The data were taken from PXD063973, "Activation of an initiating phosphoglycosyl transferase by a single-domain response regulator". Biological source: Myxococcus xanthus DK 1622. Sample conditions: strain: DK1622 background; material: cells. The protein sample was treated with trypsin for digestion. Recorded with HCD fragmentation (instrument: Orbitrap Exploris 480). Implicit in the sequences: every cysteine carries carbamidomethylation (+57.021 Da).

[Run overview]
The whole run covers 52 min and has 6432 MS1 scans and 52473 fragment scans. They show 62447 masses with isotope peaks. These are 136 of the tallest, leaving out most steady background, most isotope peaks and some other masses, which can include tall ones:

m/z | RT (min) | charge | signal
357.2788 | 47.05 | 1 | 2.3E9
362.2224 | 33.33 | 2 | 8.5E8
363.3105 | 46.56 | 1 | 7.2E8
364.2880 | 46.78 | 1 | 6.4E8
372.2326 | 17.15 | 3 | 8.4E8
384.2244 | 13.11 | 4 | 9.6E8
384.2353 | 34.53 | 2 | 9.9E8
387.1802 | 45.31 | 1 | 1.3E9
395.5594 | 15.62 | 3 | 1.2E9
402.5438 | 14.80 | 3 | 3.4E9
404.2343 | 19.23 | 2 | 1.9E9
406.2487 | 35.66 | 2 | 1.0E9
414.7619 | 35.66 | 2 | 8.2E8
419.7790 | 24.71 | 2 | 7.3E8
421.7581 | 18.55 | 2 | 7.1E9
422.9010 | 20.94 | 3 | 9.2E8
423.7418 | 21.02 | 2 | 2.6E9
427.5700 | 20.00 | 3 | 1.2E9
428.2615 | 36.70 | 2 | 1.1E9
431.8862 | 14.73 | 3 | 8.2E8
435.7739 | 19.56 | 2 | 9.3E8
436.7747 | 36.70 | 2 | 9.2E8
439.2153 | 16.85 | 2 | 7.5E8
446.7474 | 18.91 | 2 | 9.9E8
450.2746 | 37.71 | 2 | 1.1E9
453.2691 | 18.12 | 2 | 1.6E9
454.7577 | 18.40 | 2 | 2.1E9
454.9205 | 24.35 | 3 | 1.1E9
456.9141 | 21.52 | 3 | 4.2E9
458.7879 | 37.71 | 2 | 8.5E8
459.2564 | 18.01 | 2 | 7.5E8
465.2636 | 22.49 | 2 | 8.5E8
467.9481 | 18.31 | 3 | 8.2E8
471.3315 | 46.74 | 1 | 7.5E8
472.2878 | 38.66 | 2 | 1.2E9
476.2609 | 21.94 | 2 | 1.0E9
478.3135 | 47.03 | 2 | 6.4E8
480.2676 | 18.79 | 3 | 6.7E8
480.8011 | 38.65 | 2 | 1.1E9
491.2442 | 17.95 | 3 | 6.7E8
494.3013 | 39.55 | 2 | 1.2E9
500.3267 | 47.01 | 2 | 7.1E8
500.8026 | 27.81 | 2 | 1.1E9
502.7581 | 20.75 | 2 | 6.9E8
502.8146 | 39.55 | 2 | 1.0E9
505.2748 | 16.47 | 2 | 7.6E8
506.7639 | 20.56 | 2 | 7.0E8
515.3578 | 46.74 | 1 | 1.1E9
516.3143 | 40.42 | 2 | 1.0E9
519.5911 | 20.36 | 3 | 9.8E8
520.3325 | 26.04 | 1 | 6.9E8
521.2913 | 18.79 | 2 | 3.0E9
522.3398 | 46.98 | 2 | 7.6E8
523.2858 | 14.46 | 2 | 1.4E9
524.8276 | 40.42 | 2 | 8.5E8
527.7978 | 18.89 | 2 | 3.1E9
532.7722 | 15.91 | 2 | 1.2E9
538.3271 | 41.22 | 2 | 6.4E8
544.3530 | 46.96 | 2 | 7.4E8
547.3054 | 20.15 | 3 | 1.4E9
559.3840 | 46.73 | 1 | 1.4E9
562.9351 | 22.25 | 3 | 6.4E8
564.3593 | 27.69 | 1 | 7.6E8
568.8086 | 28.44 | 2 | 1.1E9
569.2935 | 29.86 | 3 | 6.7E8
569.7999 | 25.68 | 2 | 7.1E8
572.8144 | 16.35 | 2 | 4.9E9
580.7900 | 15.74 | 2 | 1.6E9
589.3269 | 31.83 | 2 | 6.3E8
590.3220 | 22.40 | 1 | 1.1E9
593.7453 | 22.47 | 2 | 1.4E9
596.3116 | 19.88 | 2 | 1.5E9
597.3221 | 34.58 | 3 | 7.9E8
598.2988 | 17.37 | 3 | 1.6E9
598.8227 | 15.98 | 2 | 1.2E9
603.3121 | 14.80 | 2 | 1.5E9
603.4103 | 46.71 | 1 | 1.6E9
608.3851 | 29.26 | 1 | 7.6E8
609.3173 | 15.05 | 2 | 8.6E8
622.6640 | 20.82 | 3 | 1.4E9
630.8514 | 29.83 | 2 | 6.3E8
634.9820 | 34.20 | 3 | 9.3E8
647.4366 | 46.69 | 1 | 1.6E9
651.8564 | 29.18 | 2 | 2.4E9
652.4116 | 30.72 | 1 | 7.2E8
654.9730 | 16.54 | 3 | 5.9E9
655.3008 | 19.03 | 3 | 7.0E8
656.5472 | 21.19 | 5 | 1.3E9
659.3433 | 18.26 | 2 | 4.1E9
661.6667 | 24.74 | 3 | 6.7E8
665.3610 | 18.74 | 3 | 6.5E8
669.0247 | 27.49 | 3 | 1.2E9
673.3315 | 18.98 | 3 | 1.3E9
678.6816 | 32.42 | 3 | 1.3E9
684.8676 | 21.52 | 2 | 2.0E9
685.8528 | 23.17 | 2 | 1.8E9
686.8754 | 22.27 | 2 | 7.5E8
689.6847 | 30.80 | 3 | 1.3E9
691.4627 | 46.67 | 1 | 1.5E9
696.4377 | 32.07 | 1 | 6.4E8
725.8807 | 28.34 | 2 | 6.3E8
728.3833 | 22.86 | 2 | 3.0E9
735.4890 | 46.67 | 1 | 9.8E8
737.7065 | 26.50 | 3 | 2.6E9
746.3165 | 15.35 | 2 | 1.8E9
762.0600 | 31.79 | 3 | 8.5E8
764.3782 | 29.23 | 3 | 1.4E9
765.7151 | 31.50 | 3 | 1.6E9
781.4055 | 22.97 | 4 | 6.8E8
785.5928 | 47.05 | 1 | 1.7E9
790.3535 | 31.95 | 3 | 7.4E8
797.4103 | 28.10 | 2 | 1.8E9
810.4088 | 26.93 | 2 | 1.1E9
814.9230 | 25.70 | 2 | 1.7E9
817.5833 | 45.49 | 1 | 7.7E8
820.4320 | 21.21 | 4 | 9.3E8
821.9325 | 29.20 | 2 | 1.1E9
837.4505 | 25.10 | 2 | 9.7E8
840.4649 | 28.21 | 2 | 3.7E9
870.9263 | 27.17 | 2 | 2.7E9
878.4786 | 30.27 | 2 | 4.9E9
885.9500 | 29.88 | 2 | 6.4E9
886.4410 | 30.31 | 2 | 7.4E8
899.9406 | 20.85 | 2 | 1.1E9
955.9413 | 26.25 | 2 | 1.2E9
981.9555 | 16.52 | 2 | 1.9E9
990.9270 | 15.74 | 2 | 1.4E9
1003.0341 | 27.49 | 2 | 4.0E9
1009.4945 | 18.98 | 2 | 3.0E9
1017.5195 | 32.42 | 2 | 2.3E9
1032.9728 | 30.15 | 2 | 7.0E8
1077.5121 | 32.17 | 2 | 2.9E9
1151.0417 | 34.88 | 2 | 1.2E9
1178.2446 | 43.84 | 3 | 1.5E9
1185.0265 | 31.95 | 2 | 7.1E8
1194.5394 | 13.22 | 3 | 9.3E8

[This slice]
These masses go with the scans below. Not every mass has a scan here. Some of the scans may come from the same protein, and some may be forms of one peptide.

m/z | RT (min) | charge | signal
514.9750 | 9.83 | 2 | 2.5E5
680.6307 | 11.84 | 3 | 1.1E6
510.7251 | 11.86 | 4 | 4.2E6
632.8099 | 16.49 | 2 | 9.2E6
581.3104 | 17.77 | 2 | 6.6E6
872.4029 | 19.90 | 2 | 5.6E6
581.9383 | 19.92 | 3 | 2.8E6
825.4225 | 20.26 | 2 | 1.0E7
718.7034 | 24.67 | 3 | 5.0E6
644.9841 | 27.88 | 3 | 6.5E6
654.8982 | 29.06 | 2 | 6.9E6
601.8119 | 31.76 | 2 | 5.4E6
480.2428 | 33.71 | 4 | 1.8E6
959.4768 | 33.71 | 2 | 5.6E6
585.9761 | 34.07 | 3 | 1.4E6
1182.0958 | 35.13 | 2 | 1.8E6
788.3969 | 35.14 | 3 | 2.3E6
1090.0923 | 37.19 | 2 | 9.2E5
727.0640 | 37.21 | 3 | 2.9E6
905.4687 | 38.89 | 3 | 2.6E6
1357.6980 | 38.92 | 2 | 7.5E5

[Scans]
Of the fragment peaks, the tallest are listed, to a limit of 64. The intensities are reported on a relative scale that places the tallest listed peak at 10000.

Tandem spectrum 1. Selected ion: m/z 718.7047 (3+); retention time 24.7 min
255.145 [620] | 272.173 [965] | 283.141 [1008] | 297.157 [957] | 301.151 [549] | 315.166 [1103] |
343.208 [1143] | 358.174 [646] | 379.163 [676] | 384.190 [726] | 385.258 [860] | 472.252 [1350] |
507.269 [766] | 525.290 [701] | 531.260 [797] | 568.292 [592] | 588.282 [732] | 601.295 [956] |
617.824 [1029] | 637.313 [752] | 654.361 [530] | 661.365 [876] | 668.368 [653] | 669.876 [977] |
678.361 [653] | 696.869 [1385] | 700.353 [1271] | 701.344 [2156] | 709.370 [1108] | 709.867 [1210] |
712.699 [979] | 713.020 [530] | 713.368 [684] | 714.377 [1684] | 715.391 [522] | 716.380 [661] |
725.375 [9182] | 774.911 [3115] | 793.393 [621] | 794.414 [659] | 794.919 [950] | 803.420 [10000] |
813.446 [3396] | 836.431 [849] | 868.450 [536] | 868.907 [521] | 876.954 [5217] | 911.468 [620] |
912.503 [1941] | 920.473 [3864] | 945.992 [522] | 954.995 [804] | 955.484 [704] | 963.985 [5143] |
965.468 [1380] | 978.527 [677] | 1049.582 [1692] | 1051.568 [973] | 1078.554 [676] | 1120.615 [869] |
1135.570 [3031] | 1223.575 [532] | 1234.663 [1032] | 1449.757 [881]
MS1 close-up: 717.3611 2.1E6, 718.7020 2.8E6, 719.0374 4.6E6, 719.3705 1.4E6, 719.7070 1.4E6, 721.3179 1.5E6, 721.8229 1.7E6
Ranking:
1. AGVSSFGVGGTNAHVVLEEAPR (confident, 99%)
Protein: Polyketide synthase type I (MXAN_3621, Q1D6B5)
Peak annotations:
255.145	y2-NH3
272.173	y2
297.157	b4-H2O
301.151	y5++
315.166	b4
343.208	y3
379.163	int. SSFG
384.190	b5-H2O
472.252	y4
525.290	y9++
531.260	b6-H2O
588.282	b7-H2O
601.295	y5
617.824	y11++
696.869	y13++
712.699	parent-H2O+++
713.020	parent-NH3+++
714.377	y6
725.375	y14++
774.911	y15++
794.414	y16-H2O++
794.919	y16-H2O++ 13C
803.420	y16++
813.446	y7
868.450	y17-NH3++
876.954	y17++
911.468	y18-H2O++
920.473	y18++
955.484	y19-NH3++
963.985	y19++
1049.582	y9
1120.615	y10
1234.663	y11
1449.757	y14

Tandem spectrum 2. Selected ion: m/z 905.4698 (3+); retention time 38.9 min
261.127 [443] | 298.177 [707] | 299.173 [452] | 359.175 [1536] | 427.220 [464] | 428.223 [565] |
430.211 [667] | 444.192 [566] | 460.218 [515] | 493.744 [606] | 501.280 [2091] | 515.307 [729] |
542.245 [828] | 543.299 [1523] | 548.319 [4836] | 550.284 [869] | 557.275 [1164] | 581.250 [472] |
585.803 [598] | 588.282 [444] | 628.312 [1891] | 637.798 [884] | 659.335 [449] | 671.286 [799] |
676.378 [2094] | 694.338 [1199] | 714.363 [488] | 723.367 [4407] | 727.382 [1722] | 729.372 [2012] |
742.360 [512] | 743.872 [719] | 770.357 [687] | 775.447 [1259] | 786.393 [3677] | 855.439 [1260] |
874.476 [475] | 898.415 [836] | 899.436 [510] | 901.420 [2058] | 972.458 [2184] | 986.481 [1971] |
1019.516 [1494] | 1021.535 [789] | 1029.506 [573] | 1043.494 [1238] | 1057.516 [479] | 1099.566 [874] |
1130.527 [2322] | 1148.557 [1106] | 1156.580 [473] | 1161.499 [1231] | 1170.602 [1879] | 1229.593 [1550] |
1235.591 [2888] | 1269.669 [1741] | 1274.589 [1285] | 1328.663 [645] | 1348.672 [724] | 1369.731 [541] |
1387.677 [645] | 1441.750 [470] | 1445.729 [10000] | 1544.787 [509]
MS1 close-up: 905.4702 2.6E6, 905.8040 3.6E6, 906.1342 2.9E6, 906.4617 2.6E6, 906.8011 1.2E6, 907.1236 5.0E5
Ranking:
1. LMQGLPSGAMLAVPLSEDEVQPYLR (confident, 99%)
Protein: Polyketide synthase type I (MXAN_3621, Q1D6B5)
Peak annotations:
298.177	int. LPS
299.173	int. QGL
427.220	int. PLSE
430.211	b4
444.192	int. PSGAM
542.245	int. PLSED
543.299	b5
548.319	y4
557.275	int. PSGAML
671.286	int. PLSEDE
676.378	y5
714.363	y12-H2O++
723.367	y12++
727.382	b7
775.447	y6
855.439	b9
986.481	b10
1019.516	y8
1029.506	y19-NH3++
1099.566	b11
1148.557	y9
1170.602	b12
1235.591	y10
1269.669	b13
1348.672	y11
1445.729	y12
1544.787	y13

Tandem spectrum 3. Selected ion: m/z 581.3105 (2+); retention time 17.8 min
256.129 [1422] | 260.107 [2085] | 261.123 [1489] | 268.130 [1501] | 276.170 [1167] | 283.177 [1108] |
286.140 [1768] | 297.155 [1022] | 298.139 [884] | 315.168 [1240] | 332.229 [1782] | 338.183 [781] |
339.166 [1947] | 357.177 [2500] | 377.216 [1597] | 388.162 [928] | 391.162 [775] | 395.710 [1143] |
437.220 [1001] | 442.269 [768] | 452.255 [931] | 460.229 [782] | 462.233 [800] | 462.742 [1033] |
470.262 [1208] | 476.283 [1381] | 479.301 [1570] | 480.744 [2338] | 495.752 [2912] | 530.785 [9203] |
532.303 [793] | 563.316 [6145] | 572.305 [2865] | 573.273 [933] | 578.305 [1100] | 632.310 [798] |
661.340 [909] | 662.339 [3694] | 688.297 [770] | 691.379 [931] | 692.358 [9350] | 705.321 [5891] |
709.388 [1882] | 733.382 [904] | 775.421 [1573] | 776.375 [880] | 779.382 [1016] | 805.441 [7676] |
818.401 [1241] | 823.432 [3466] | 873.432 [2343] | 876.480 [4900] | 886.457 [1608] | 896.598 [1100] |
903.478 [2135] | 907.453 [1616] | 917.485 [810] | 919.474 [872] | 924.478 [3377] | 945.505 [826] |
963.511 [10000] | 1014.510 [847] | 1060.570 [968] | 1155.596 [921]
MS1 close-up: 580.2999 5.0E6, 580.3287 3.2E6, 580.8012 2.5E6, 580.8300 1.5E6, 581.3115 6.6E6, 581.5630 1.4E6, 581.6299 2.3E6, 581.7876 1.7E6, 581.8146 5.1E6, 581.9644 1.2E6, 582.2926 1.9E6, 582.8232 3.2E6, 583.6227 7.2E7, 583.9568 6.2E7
Ranking:
1. TPSALESVTTR (confident, 99%)
Protein: Polyketide synthase type I (MXAN_3621, Q1D6B5)
Peak annotations:
256.129	int. PSA
268.130	b3-H2O
276.170	y2
286.140	b3
339.166	b4-H2O
357.177	b4
377.216	y3
442.269	a5
452.255	b5-H2O
470.262	b5
476.283	y4
530.785	y10++
563.316	y5
572.305	parent-H2O++
692.358	y6
805.441	y7
876.480	y8
886.457	b9
945.505	y9-H2O
963.511	y9
1060.570	y10
Probable second peptide in the scan: GKEFQDITNETFKGK (3+, m/z 581.29): b3 315.168, y3 332.229, b4 462.233, y4 479.301, b6 705.321, y6 709.388, b7 818.401, y7 823.432, y8 924.478

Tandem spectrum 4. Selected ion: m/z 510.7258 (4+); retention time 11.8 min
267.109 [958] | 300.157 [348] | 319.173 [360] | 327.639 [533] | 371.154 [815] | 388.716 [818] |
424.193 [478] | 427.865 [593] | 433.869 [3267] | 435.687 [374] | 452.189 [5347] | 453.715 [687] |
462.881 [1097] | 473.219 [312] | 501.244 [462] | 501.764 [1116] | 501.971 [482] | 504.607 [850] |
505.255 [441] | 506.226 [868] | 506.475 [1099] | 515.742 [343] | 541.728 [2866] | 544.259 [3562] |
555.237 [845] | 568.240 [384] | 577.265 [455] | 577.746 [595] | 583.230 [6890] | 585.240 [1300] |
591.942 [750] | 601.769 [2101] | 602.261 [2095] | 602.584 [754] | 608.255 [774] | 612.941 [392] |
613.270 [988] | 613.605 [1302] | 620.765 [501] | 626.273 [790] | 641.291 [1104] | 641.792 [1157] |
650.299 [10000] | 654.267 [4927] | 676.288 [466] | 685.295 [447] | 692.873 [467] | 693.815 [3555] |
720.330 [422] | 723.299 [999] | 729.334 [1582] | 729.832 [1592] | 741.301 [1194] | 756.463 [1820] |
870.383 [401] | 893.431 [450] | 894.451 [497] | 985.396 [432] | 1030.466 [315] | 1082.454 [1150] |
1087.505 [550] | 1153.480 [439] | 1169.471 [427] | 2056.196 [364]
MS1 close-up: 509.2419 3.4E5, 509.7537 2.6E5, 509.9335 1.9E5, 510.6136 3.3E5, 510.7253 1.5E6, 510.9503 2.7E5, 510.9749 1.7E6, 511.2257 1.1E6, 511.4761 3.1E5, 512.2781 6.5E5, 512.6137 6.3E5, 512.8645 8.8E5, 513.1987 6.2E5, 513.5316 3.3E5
Ranking:
1. HAEGGMASPDGHCRPFDAK (confident, 99%)
Protein: Polyketide synthase type I (MXAN_3621, Q1D6B5)
Peak annotations:
327.639	b7++
371.154	b8++
424.193	a5
433.869	y11+++
452.189	b5
462.881	y12+++
506.226	parent-H2O++++
506.475	parent-NH3++++
515.742	y8++
544.259	y9++
555.237	a6
583.230	b6
601.769	y10++
608.255	b17+++
626.273	a7
641.291	y11-H2O++
641.792	y11-NH3++
650.299	y11++
654.267	b7
685.295	y12-NH3++
693.815	y12++
720.330	y13-H2O++
723.299	int. PDGHCR
729.334	y13++
729.832	y13++ 13C
741.301	b8
893.431	y7
1087.505	y9

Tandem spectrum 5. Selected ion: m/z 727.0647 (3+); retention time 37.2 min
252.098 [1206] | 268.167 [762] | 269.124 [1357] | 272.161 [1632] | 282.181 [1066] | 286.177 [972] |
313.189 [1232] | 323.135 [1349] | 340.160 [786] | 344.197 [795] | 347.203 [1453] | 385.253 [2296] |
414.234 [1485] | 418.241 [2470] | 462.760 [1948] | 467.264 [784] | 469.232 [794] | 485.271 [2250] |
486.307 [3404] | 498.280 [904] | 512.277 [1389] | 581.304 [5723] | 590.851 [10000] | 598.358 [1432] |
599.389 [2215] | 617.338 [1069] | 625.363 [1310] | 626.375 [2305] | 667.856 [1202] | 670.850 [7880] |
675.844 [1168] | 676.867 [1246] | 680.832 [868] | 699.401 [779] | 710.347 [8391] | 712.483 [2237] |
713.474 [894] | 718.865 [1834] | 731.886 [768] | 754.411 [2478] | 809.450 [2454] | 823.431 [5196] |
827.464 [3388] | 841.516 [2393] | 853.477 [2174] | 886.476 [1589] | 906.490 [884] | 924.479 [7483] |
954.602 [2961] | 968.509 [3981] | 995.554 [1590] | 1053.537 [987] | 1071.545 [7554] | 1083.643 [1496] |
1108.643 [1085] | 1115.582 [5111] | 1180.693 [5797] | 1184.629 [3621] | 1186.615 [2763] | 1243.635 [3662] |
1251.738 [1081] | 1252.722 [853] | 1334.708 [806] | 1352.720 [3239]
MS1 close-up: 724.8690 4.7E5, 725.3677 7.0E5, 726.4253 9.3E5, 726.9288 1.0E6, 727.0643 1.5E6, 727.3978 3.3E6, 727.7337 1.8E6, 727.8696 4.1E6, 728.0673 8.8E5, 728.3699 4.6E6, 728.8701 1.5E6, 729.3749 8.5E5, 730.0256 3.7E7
Ranking:
1. LAQTALTQPALFTLEYATAR (confident, 99%)
Protein: Polyketide synthase type I (MXAN_3621, Q1D6B5)
Peak annotations:
268.167	int. TAL-H2O
282.181	int. PAL
286.177	int. TAL
313.189	b3
347.203	y3
414.234	b4
418.241	y4
467.264	b5-H2O
485.271	b5
581.304	y5
598.358	b6
667.856	y12-H2O++
676.867	y12++
699.401	b7
710.347	y6
731.886	y13-H2O++
809.450	b8-H2O
823.431	y7
827.464	b8
924.479	y8
995.554	b10
1053.537	y9-H2O
1071.545	y9
1108.643	b11
1184.629	y10
1334.708	y12-H2O
1352.720	y12
Probable second peptide in the scan: SLAPELELLTPIR (2+, m/z 726.43): b3 272.161, y3 385.253, y4 486.307, y5 599.389, y7 841.516, y8 954.602, y9 1083.643, y10 1180.693, y11 1251.738

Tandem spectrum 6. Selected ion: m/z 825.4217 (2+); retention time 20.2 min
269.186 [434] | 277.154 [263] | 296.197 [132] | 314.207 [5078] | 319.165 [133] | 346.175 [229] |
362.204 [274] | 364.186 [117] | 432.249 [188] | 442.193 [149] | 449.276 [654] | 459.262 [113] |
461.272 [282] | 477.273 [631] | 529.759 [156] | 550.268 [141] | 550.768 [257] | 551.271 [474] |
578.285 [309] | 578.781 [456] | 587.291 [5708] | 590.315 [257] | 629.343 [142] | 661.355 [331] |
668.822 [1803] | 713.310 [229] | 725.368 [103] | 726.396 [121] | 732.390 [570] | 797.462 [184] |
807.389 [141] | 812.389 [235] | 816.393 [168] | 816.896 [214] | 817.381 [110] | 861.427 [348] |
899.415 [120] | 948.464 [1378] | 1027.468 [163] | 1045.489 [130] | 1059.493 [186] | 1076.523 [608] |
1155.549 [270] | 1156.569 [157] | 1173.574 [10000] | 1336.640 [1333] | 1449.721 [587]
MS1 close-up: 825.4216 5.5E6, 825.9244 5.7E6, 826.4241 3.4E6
Ranking:
1. TVLYPQSEAAEVSGAK (confident, 99%)
Protein: Polyketide synthase type I (MXAN_3621, Q1D6B5)
Peak annotations:
277.154	int. LY
296.197	b3-H2O
314.207	b3
362.204	y4
442.193	int. PQSE
449.276	a4
459.262	b4-H2O
461.272	y5
477.273	b4
529.759	y11-H2O++
578.285	y12-H2O++
578.781	y12-NH3++
587.291	y12++
590.315	y6
661.355	y7
668.822	y13++
725.368	y14++
732.390	y8
861.427	y9
948.464	y10
1059.493	y11-NH3
1076.523	y11
1173.574	y12
1336.640	y13
1449.721	y14

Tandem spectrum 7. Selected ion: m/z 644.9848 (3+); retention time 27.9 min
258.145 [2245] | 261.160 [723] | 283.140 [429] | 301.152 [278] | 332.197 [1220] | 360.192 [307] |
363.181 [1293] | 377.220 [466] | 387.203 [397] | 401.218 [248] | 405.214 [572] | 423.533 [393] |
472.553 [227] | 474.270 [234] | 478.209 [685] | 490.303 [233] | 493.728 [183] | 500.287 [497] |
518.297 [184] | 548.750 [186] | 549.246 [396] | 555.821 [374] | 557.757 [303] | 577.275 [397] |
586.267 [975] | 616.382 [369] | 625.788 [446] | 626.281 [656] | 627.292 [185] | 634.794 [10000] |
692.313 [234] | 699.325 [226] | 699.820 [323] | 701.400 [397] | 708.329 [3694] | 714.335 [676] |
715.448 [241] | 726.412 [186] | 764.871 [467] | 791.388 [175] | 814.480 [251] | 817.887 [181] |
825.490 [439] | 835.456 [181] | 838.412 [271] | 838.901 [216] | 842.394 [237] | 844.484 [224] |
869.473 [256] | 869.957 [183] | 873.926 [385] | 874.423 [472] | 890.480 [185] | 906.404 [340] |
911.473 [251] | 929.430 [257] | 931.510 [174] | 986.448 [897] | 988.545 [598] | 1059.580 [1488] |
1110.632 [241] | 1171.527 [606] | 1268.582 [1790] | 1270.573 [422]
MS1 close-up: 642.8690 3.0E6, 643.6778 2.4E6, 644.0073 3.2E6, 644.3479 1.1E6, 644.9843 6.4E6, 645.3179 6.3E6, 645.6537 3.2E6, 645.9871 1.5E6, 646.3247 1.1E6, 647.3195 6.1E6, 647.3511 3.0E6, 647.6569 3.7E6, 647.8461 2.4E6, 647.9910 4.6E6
Ranking:
1. SVAFLFPGQGSQHVDMGR (confident, 99%)
Protein: Polyketide synthase type I (MXAN_3621, Q1D6B5)
Peak annotations:
258.145	b3
261.160	int. FL
283.140	int. PGQ
332.197	int. AFL
363.181	y3
377.220	a4
387.203	b4-H2O
405.214	b4
478.209	y4
490.303	a5
493.728	y9++
500.287	b5-H2O
518.297	b5
548.750	y10-H2O++
549.246	y10-NH3++
557.757	y10++
577.275	y5
586.267	y11++
625.788	y12-H2O++
626.281	y12-NH3++
634.794	y12++
699.325	y13-H2O++
699.820	y13-NH3++
708.329	y13++
714.335	y6
764.871	y14++
838.412	y15++
842.394	y7
873.926	y16++
874.423	y16++ 13C
929.430	y8
986.448	y9
1171.527	y11
1268.582	y12

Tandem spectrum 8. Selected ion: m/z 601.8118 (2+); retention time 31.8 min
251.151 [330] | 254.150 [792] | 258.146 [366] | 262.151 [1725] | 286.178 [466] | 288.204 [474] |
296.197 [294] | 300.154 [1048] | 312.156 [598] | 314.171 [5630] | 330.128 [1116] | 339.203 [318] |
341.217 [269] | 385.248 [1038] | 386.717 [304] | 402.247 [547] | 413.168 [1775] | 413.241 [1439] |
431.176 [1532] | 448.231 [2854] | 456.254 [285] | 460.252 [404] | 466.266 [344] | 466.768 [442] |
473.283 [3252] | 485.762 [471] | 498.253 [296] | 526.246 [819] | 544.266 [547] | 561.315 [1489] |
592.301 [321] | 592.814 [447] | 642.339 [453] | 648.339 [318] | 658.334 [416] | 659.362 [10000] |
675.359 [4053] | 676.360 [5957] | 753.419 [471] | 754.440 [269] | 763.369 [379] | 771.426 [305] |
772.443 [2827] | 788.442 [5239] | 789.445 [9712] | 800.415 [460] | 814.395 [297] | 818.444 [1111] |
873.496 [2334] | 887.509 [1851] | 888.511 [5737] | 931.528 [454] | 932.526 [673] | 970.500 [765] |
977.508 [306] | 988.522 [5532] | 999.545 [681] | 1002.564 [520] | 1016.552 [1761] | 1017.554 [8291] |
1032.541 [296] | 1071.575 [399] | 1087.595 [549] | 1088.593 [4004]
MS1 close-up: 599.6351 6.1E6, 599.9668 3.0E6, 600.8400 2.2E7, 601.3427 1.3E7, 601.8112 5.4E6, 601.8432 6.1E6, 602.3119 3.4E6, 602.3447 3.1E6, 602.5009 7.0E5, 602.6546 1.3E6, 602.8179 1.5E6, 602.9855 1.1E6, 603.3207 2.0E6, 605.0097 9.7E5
Ranking:
1. DVDTLWANLR (confident, 99%)
Protein: Polyketide synthase type I (MXAN_3621, Q1D6B5)
Peak annotations:
288.204	y2
330.128	b3
402.247	y3
413.168	b4-H2O
431.176	b4
456.254	y4-NH3
473.283	y4
485.762	y8-H2O++
526.246	b5-H2O
544.266	b5
592.814	parent-H2O++
642.339	y5-NH3
659.362	y5
772.443	y6
873.496	y7
970.500	y8-H2O
988.522	y8
1087.595	y9
Probable second peptide in the scan: LAEVLNIWSR (2+, m/z 600.84): y2 262.151, b3 314.171, b4 413.241, y3 448.231, y4 561.315, y5 675.359, y6 788.442, y7 887.509, y8 1016.552

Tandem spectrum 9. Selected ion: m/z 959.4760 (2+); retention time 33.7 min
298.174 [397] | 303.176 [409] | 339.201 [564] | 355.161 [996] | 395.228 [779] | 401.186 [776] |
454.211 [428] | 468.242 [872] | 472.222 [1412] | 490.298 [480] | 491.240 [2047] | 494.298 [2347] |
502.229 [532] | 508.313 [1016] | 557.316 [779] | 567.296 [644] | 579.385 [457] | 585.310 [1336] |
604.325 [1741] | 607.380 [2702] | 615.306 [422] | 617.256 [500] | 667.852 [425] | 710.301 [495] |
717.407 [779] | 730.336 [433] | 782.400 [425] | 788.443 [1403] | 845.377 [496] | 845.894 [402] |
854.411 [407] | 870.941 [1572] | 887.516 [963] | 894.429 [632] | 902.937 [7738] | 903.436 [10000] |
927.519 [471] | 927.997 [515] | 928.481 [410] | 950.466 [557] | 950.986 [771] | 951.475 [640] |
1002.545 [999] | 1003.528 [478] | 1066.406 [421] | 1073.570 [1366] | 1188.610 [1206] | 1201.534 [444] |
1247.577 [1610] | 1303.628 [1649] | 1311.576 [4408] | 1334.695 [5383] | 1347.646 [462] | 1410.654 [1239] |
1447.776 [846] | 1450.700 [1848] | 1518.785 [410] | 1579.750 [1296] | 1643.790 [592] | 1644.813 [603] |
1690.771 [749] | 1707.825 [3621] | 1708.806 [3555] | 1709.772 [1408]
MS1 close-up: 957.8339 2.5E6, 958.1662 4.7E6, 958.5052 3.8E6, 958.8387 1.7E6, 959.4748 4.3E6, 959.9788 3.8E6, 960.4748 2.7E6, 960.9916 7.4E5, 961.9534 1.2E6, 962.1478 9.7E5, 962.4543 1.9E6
Ranking:
1. LPQEFDDADVAIIGMAGR (confident, 99%)
Protein: Polyketide synthase type I (MXAN_3621, Q1D6B5)
Peak annotations:
303.176	y3
339.201	b3
355.161	int. PQE
468.242	b4
491.240	y5
502.229	int. PQEF
604.325	y6
615.306	b5
617.256	int. PQEFD
717.407	y7
730.336	b6
788.443	y8
845.377	b7
845.894	y16-NH3++
854.411	y16++
887.516	y9
894.429	y17-NH3++
902.937	y17++
903.436	y17++ 13C
950.466	parent-H2O++
1002.545	y10
1073.570	y11
1188.610	y12
1201.534	b11
1303.628	y13
1410.654	b13-NH3
1450.700	y14
1579.750	y15
1690.771	y16-NH3
1707.825	y16

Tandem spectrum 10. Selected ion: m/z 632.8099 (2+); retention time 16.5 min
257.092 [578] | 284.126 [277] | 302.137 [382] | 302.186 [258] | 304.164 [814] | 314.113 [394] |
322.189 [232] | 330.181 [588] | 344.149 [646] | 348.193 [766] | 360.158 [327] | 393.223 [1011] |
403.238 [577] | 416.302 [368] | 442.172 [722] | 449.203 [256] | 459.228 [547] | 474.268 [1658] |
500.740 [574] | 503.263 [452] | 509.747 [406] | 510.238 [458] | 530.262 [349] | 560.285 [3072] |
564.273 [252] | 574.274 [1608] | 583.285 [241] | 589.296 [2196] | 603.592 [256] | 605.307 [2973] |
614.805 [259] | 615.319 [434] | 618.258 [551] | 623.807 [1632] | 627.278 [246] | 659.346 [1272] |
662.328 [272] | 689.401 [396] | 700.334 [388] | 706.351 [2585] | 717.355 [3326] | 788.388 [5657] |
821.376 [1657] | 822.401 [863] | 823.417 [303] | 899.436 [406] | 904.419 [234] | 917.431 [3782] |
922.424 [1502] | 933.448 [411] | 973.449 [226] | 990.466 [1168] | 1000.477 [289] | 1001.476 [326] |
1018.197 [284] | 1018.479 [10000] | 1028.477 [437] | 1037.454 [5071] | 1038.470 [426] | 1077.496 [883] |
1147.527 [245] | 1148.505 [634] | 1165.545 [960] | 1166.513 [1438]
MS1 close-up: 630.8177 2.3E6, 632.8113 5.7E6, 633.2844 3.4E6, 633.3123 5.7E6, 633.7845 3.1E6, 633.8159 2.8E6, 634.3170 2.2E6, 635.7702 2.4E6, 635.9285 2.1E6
Ranking:
1. VFTEAQDAVER (confident, 99%)
Protein: Polyketide synthase type I (MXAN_3621, Q1D6B5)
Peak annotations:
284.126	int. TEA-H2O
302.137	int. TEA
304.164	y2
330.181	b3-H2O
348.193	b3
403.238	y3
449.203	int. FTEA
459.228	y8++
474.268	y4
500.740	y9-H2O++
509.747	y9++
530.262	b5-H2O
574.274	y10-H2O++
583.285	y10++
589.296	y5
623.807	parent-H2O++
700.334	y6-NH3
717.355	y6
788.388	y7
899.436	y8-H2O
917.431	y8
1000.477	y9-H2O
1001.476	y9-H2O 13C
1018.479	y9
1147.527	y10-H2O
1148.505	y10-NH3
1165.545	y10
Probable second peptide in the scan: VEDTDTPDAFR (2+, m/z 633.28): y2 322.189, b3 344.149, y3 393.223, y5 605.307, y6 706.351, y7 821.376, y8 922.424, y9 1037.454

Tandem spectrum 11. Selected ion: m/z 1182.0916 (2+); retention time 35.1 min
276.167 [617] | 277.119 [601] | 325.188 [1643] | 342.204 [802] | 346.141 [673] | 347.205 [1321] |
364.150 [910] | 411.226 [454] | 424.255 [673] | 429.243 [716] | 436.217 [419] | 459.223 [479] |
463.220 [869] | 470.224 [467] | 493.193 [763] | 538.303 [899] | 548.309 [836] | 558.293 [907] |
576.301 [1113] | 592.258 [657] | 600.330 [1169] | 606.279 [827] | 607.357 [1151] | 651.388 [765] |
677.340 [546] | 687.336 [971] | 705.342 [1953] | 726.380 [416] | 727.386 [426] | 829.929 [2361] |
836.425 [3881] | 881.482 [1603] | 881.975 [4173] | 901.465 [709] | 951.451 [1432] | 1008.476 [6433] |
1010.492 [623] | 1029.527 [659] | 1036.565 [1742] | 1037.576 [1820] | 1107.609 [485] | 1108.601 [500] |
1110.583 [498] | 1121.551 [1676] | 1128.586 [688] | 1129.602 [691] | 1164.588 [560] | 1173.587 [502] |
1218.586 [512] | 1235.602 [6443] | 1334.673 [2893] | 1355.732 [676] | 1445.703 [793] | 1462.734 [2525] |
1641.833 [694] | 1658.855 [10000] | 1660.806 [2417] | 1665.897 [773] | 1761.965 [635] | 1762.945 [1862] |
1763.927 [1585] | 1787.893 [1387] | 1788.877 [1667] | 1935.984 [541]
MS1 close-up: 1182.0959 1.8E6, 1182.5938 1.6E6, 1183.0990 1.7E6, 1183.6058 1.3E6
Ranking:
1. VLESFEPVQVNIGN(deam)GGDFLATR (confident, 99%)
Protein: Polyketide synthase type I (MXAN_3621, Q1D6B5)
Peak annotations:
276.167	y2
277.119	int. FE
325.188	int. PVQ
342.204	b3
346.141	int. ESF-H2O
347.205	y3
364.150	int. ESF
411.226	b4-H2O
424.255	int. PVQV
493.193	int. ESFE
538.303	int. PVQVN
548.309	a5
558.293	b5-H2O
576.301	b5
607.357	y5
687.336	b6-H2O
705.342	b6
829.929	y16++
836.425	y8
901.465	b8
951.451	y9
1008.476	y10
1029.527	b9
1110.583	b10-H2O
1121.551	y11
1128.586	b10
1173.587	parent-NH3++
1218.586	y12-NH3
1235.602	y12
1334.673	y13
1355.732	b12
1445.703	y14-NH3
1462.734	y14
1641.833	b16
1658.855	y16
1787.893	y17

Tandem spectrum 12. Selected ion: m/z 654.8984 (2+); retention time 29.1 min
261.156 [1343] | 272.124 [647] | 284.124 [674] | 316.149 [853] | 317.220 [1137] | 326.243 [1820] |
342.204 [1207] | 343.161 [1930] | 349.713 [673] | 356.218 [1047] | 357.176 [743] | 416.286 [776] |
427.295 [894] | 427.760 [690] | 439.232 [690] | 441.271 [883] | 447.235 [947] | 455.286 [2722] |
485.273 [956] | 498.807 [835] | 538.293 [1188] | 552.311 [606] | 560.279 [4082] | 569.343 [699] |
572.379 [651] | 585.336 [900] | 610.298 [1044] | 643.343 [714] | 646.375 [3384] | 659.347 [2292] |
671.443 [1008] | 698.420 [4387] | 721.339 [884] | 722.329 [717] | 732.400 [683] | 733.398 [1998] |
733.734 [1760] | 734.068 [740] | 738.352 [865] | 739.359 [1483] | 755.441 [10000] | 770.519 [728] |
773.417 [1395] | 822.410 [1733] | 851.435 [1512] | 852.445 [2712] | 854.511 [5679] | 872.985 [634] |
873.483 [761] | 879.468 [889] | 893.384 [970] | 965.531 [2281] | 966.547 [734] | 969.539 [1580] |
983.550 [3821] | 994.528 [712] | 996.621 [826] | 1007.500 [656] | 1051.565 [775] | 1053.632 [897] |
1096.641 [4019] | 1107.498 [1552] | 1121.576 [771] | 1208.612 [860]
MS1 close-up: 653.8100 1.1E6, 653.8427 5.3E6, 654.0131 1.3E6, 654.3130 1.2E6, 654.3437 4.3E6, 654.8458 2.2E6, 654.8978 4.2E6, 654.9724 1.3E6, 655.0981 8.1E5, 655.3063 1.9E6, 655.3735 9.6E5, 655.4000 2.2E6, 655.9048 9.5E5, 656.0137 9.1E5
Ranking:
1. VLLEVGPGQVLGK (confident, 99%)
Protein: Polyketide synthase type I (MXAN_3621, Q1D6B5)
Peak annotations:
317.220	y3
326.243	b3
342.204	int. LEV
349.713	y7++
356.218	int. LLE
416.286	y4
427.295	a4
427.760	y9++
455.286	b4
552.311	int. PGQVLG
698.420	y7
755.441	y8
854.511	y9
965.531	y10-H2O
983.550	y10
1096.641	y11
Probable second peptide in the scan: VDQLLQYWGGK (2+, m/z 653.84): y3 261.156, b3 343.161, y4 447.235, y5 610.298, y6 738.352

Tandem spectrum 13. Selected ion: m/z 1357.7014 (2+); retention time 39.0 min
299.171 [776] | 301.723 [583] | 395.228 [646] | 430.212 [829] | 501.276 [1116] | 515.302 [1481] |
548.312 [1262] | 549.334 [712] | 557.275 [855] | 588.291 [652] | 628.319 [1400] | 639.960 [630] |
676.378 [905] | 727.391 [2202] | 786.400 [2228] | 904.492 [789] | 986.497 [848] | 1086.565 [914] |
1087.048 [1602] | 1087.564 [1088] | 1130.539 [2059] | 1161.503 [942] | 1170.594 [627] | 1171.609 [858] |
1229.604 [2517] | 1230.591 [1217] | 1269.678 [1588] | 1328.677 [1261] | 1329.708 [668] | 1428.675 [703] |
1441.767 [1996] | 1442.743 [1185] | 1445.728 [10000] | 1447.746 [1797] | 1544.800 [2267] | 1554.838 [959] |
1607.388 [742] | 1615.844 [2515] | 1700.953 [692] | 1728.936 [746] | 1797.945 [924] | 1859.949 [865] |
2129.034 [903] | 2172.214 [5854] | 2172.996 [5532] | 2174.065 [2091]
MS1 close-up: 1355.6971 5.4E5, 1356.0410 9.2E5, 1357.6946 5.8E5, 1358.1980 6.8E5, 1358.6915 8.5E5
Same neutral mass as scan 2, at another charge and at about the same time. Recurring here: that scan's b7, b10, b12, b13, y4, y5, y12 and y13.
Ranking:
1. LMQGLPSGAMLAVPLSEDEVQPYLR (confident, 99%)
Protein: Polyketide synthase type I (MXAN_3621, Q1D6B5)
Peak annotations:
299.171	int. QGL
430.212	b4
548.312	y4
557.275	int. PSGAML
676.378	y5
727.391	b7
904.492	y7
986.497	b10
1086.565	y20++
1130.539	y9-H2O
1170.594	b12
1171.609	y22++
1269.678	b13
1428.675	y12-NH3
1445.728	y12
1544.800	y13
1615.844	y14
1728.936	y15
1859.949	y16

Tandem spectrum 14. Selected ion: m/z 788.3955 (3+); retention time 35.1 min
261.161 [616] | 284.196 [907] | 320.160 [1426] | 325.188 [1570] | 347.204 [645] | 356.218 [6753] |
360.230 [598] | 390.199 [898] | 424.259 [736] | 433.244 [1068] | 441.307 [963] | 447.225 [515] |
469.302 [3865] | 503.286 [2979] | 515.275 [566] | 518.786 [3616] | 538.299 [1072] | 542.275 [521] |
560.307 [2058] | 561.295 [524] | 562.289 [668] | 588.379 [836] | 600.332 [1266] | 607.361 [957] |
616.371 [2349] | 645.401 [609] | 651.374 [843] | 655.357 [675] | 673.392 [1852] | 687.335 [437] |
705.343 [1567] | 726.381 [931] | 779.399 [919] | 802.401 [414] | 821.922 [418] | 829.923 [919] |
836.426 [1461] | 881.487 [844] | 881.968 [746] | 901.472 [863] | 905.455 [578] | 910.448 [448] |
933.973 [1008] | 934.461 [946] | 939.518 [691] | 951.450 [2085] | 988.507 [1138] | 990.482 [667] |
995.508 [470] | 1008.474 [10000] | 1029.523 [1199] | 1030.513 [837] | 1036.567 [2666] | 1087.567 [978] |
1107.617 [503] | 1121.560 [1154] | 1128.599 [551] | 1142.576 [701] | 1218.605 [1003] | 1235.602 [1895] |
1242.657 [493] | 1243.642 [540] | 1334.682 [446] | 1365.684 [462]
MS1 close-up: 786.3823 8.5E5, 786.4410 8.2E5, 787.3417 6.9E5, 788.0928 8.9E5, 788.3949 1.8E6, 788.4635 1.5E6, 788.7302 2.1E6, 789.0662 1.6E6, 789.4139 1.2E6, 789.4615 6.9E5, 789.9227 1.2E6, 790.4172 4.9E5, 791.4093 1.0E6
The same neutral mass as scan 11, in a different charge state and at about the same time. Shared peaks include scan 11's y5, y8, y9, y10, y11, y12, y13 and y16++.
Ranking:
1. VLESFEPVQVNIGN(deam)GGDFLATR (fairly confident, 90%)
Protein: Polyketide synthase type I (MXAN_3621, Q1D6B5)
Peak annotations:
325.188	int. PVQ
347.204	y3
390.199	y7++
424.259	int. PVQV
433.244	int. FLAT
447.225	int. DFLA
538.299	int. PVQVN
607.361	y5
687.335	b6-H2O
705.343	b6
779.399	y7
802.401	b7
829.923	y16++
836.426	y8
901.472	b8
951.450	y9
990.482	y10-H2O
1008.474	y10
1029.523	b9
1121.560	y11
1128.599	b10
1235.602	y12
1242.657	b11
1334.682	y13

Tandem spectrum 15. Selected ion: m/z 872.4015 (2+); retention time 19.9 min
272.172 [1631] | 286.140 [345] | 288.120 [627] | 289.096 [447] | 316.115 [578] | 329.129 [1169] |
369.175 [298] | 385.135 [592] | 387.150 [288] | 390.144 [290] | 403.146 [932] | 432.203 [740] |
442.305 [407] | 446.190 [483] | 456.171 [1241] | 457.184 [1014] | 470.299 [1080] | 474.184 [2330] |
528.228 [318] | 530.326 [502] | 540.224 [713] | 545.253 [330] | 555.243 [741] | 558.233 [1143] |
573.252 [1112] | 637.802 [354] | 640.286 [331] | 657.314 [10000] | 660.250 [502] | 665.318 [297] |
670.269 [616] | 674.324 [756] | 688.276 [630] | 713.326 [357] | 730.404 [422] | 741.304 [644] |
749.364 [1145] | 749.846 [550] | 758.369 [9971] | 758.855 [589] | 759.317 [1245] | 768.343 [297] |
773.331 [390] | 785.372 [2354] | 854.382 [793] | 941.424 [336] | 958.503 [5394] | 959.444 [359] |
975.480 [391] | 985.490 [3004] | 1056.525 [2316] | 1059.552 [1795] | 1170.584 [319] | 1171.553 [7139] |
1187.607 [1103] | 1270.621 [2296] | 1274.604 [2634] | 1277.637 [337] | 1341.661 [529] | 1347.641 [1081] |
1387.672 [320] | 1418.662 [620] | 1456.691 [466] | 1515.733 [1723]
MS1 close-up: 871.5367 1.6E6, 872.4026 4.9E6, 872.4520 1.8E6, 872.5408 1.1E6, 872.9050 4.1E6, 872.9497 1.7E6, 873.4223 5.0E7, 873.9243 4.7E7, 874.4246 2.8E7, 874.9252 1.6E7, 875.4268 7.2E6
Ranking:
1. SAEDAVDALSQPQCPR (confident, 99%)
Protein: Polyketide synthase type I (MXAN_3621, Q1D6B5)
Peak annotations:
272.172	y2
286.140	int. DAV
288.120	b3
289.096	int. QC
316.115	int. AED
385.135	b4-H2O
387.150	int. AEDA
403.146	b4
432.203	y3
446.190	a5
456.171	b5-H2O
474.184	b5
545.253	a6
555.243	b6-H2O
573.252	b6
640.286	y5-NH3
657.314	y5
670.269	b7-H2O
688.276	b7
741.304	b8-H2O
759.317	b8
768.343	y6-NH3
785.372	y6
854.382	b9-H2O
941.424	b10-H2O
985.490	y8
1056.525	y9
1171.553	y10
1270.621	y11
1341.661	y12
1456.691	y13

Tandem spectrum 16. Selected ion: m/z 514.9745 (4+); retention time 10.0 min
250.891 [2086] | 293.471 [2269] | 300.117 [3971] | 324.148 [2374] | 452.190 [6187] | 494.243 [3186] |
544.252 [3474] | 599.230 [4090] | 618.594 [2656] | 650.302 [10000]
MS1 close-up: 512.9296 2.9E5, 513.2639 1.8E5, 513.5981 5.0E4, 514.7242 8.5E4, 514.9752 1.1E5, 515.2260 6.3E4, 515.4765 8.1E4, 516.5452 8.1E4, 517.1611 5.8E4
Ranking:
1. HAEGGM(ox)ASPDGHCRPFDAK with an M+1 precursor (tentative, 60%)
Protein: Polyketide synthase type I (MXAN_3621, Q1D6B5), if the peptide is right
Peak annotations:
300.117	b6++
452.190	b5
599.230	b6
650.302	y11++

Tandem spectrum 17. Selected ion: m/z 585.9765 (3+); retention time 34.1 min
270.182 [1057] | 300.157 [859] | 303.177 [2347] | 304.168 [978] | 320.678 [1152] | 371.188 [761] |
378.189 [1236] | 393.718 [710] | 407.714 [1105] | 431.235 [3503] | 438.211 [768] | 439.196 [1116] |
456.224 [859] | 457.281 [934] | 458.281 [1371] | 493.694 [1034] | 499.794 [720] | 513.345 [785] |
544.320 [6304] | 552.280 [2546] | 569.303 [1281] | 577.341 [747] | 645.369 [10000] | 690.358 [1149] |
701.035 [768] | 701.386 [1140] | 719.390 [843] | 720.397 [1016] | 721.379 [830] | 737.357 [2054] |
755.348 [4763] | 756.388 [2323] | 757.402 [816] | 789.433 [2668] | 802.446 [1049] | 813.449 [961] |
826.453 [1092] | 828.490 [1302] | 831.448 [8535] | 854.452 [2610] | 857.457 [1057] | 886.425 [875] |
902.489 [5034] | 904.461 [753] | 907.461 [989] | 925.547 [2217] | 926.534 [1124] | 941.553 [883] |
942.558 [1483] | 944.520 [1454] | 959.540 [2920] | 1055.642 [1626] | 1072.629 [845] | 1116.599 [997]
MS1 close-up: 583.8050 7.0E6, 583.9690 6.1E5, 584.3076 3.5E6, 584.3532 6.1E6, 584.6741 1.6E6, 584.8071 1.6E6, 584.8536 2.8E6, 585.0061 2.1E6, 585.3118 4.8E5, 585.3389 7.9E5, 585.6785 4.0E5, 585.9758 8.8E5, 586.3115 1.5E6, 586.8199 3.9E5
Ranking:
1. QGGVNLADVAWTLQAGR (confident, 99%)
Protein: Polyketide synthase type I (MXAN_3621, Q1D6B5)
Peak annotations:
300.157	int. LAD
303.177	y3
407.714	y7-NH3++
431.235	y4
438.211	b5-H2O
439.196	b5-NH3
456.224	b5
544.320	y5
552.280	b6-NH3
569.303	b6
645.369	y6
737.357	b8-H2O
757.402	y14++
813.449	y7-H2O
831.448	y7
854.452	b9
902.489	y8
907.461	b10-H2O
1116.599	y10

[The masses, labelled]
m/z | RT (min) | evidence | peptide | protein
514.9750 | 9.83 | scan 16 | HAEGGM(ox)ASPDGHCRPFDAK with an M+1 precursor (uncertain) | Polyketide synthase type I (Q1D6B5), if the peptide is right
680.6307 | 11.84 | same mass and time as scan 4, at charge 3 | HAEGGMASPDGHCRPFDAK | Polyketide synthase type I (Q1D6B5)
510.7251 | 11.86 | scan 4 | HAEGGMASPDGHCRPFDAK | Polyketide synthase type I (Q1D6B5)
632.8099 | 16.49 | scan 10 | VFTEAQDAVER | Polyketide synthase type I (Q1D6B5)
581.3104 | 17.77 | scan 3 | TPSALESVTTR | Polyketide synthase type I (Q1D6B5)
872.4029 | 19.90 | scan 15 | SAEDAVDALSQPQCPR | Polyketide synthase type I (Q1D6B5)
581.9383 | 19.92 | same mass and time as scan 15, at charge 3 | SAEDAVDALSQPQCPR | Polyketide synthase type I (Q1D6B5)
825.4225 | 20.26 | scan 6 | TVLYPQSEAAEVSGAK | Polyketide synthase type I (Q1D6B5)
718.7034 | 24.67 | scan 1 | AGVSSFGVGGTNAHVVLEEAPR | Polyketide synthase type I (Q1D6B5)
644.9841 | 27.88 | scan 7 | SVAFLFPGQGSQHVDMGR | Polyketide synthase type I (Q1D6B5)
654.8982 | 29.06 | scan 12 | VLLEVGPGQVLGK | Polyketide synthase type I (Q1D6B5)
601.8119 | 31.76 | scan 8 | DVDTLWANLR | Polyketide synthase type I (Q1D6B5)
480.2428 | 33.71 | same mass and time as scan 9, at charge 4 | LPQEFDDADVAIIGMAGR | Polyketide synthase type I (Q1D6B5)
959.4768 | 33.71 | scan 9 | LPQEFDDADVAIIGMAGR | Polyketide synthase type I (Q1D6B5)
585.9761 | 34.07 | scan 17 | QGGVNLADVAWTLQAGR | Polyketide synthase type I (Q1D6B5)
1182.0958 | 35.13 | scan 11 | VLESFEPVQVNIGN(deam)GGDFLATR | Polyketide synthase type I (Q1D6B5)
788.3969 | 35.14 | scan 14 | VLESFEPVQVNIGN(deam)GGDFLATR | Polyketide synthase type I (Q1D6B5)
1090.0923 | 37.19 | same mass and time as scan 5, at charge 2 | LAQTALTQPALFTLEYATAR | Polyketide synthase type I (Q1D6B5)
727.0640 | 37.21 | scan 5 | LAQTALTQPALFTLEYATAR | Polyketide synthase type I (Q1D6B5)
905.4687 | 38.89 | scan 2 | LMQGLPSGAMLAVPLSEDEVQPYLR | Polyketide synthase type I (Q1D6B5)
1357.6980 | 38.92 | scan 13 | LMQGLPSGAMLAVPLSEDEVQPYLR | Polyketide synthase type I (Q1D6B5)

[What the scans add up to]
- Scans 1, 2, 3, 4, 5, 6, 7, 8, 9, 10, 11, 12, 13, 14, 15 and 17: 14 peptides of Polyketide synthase type I (MXAN_3621, Q1D6B5). These scans cover residues 37-54, 60-69, 177-198, 255-273, 452-473, 493-503, 511-527, 540-584, 615-650, 694-718 and 839-851 of its 1096 residues. Scan 16 may belong here too.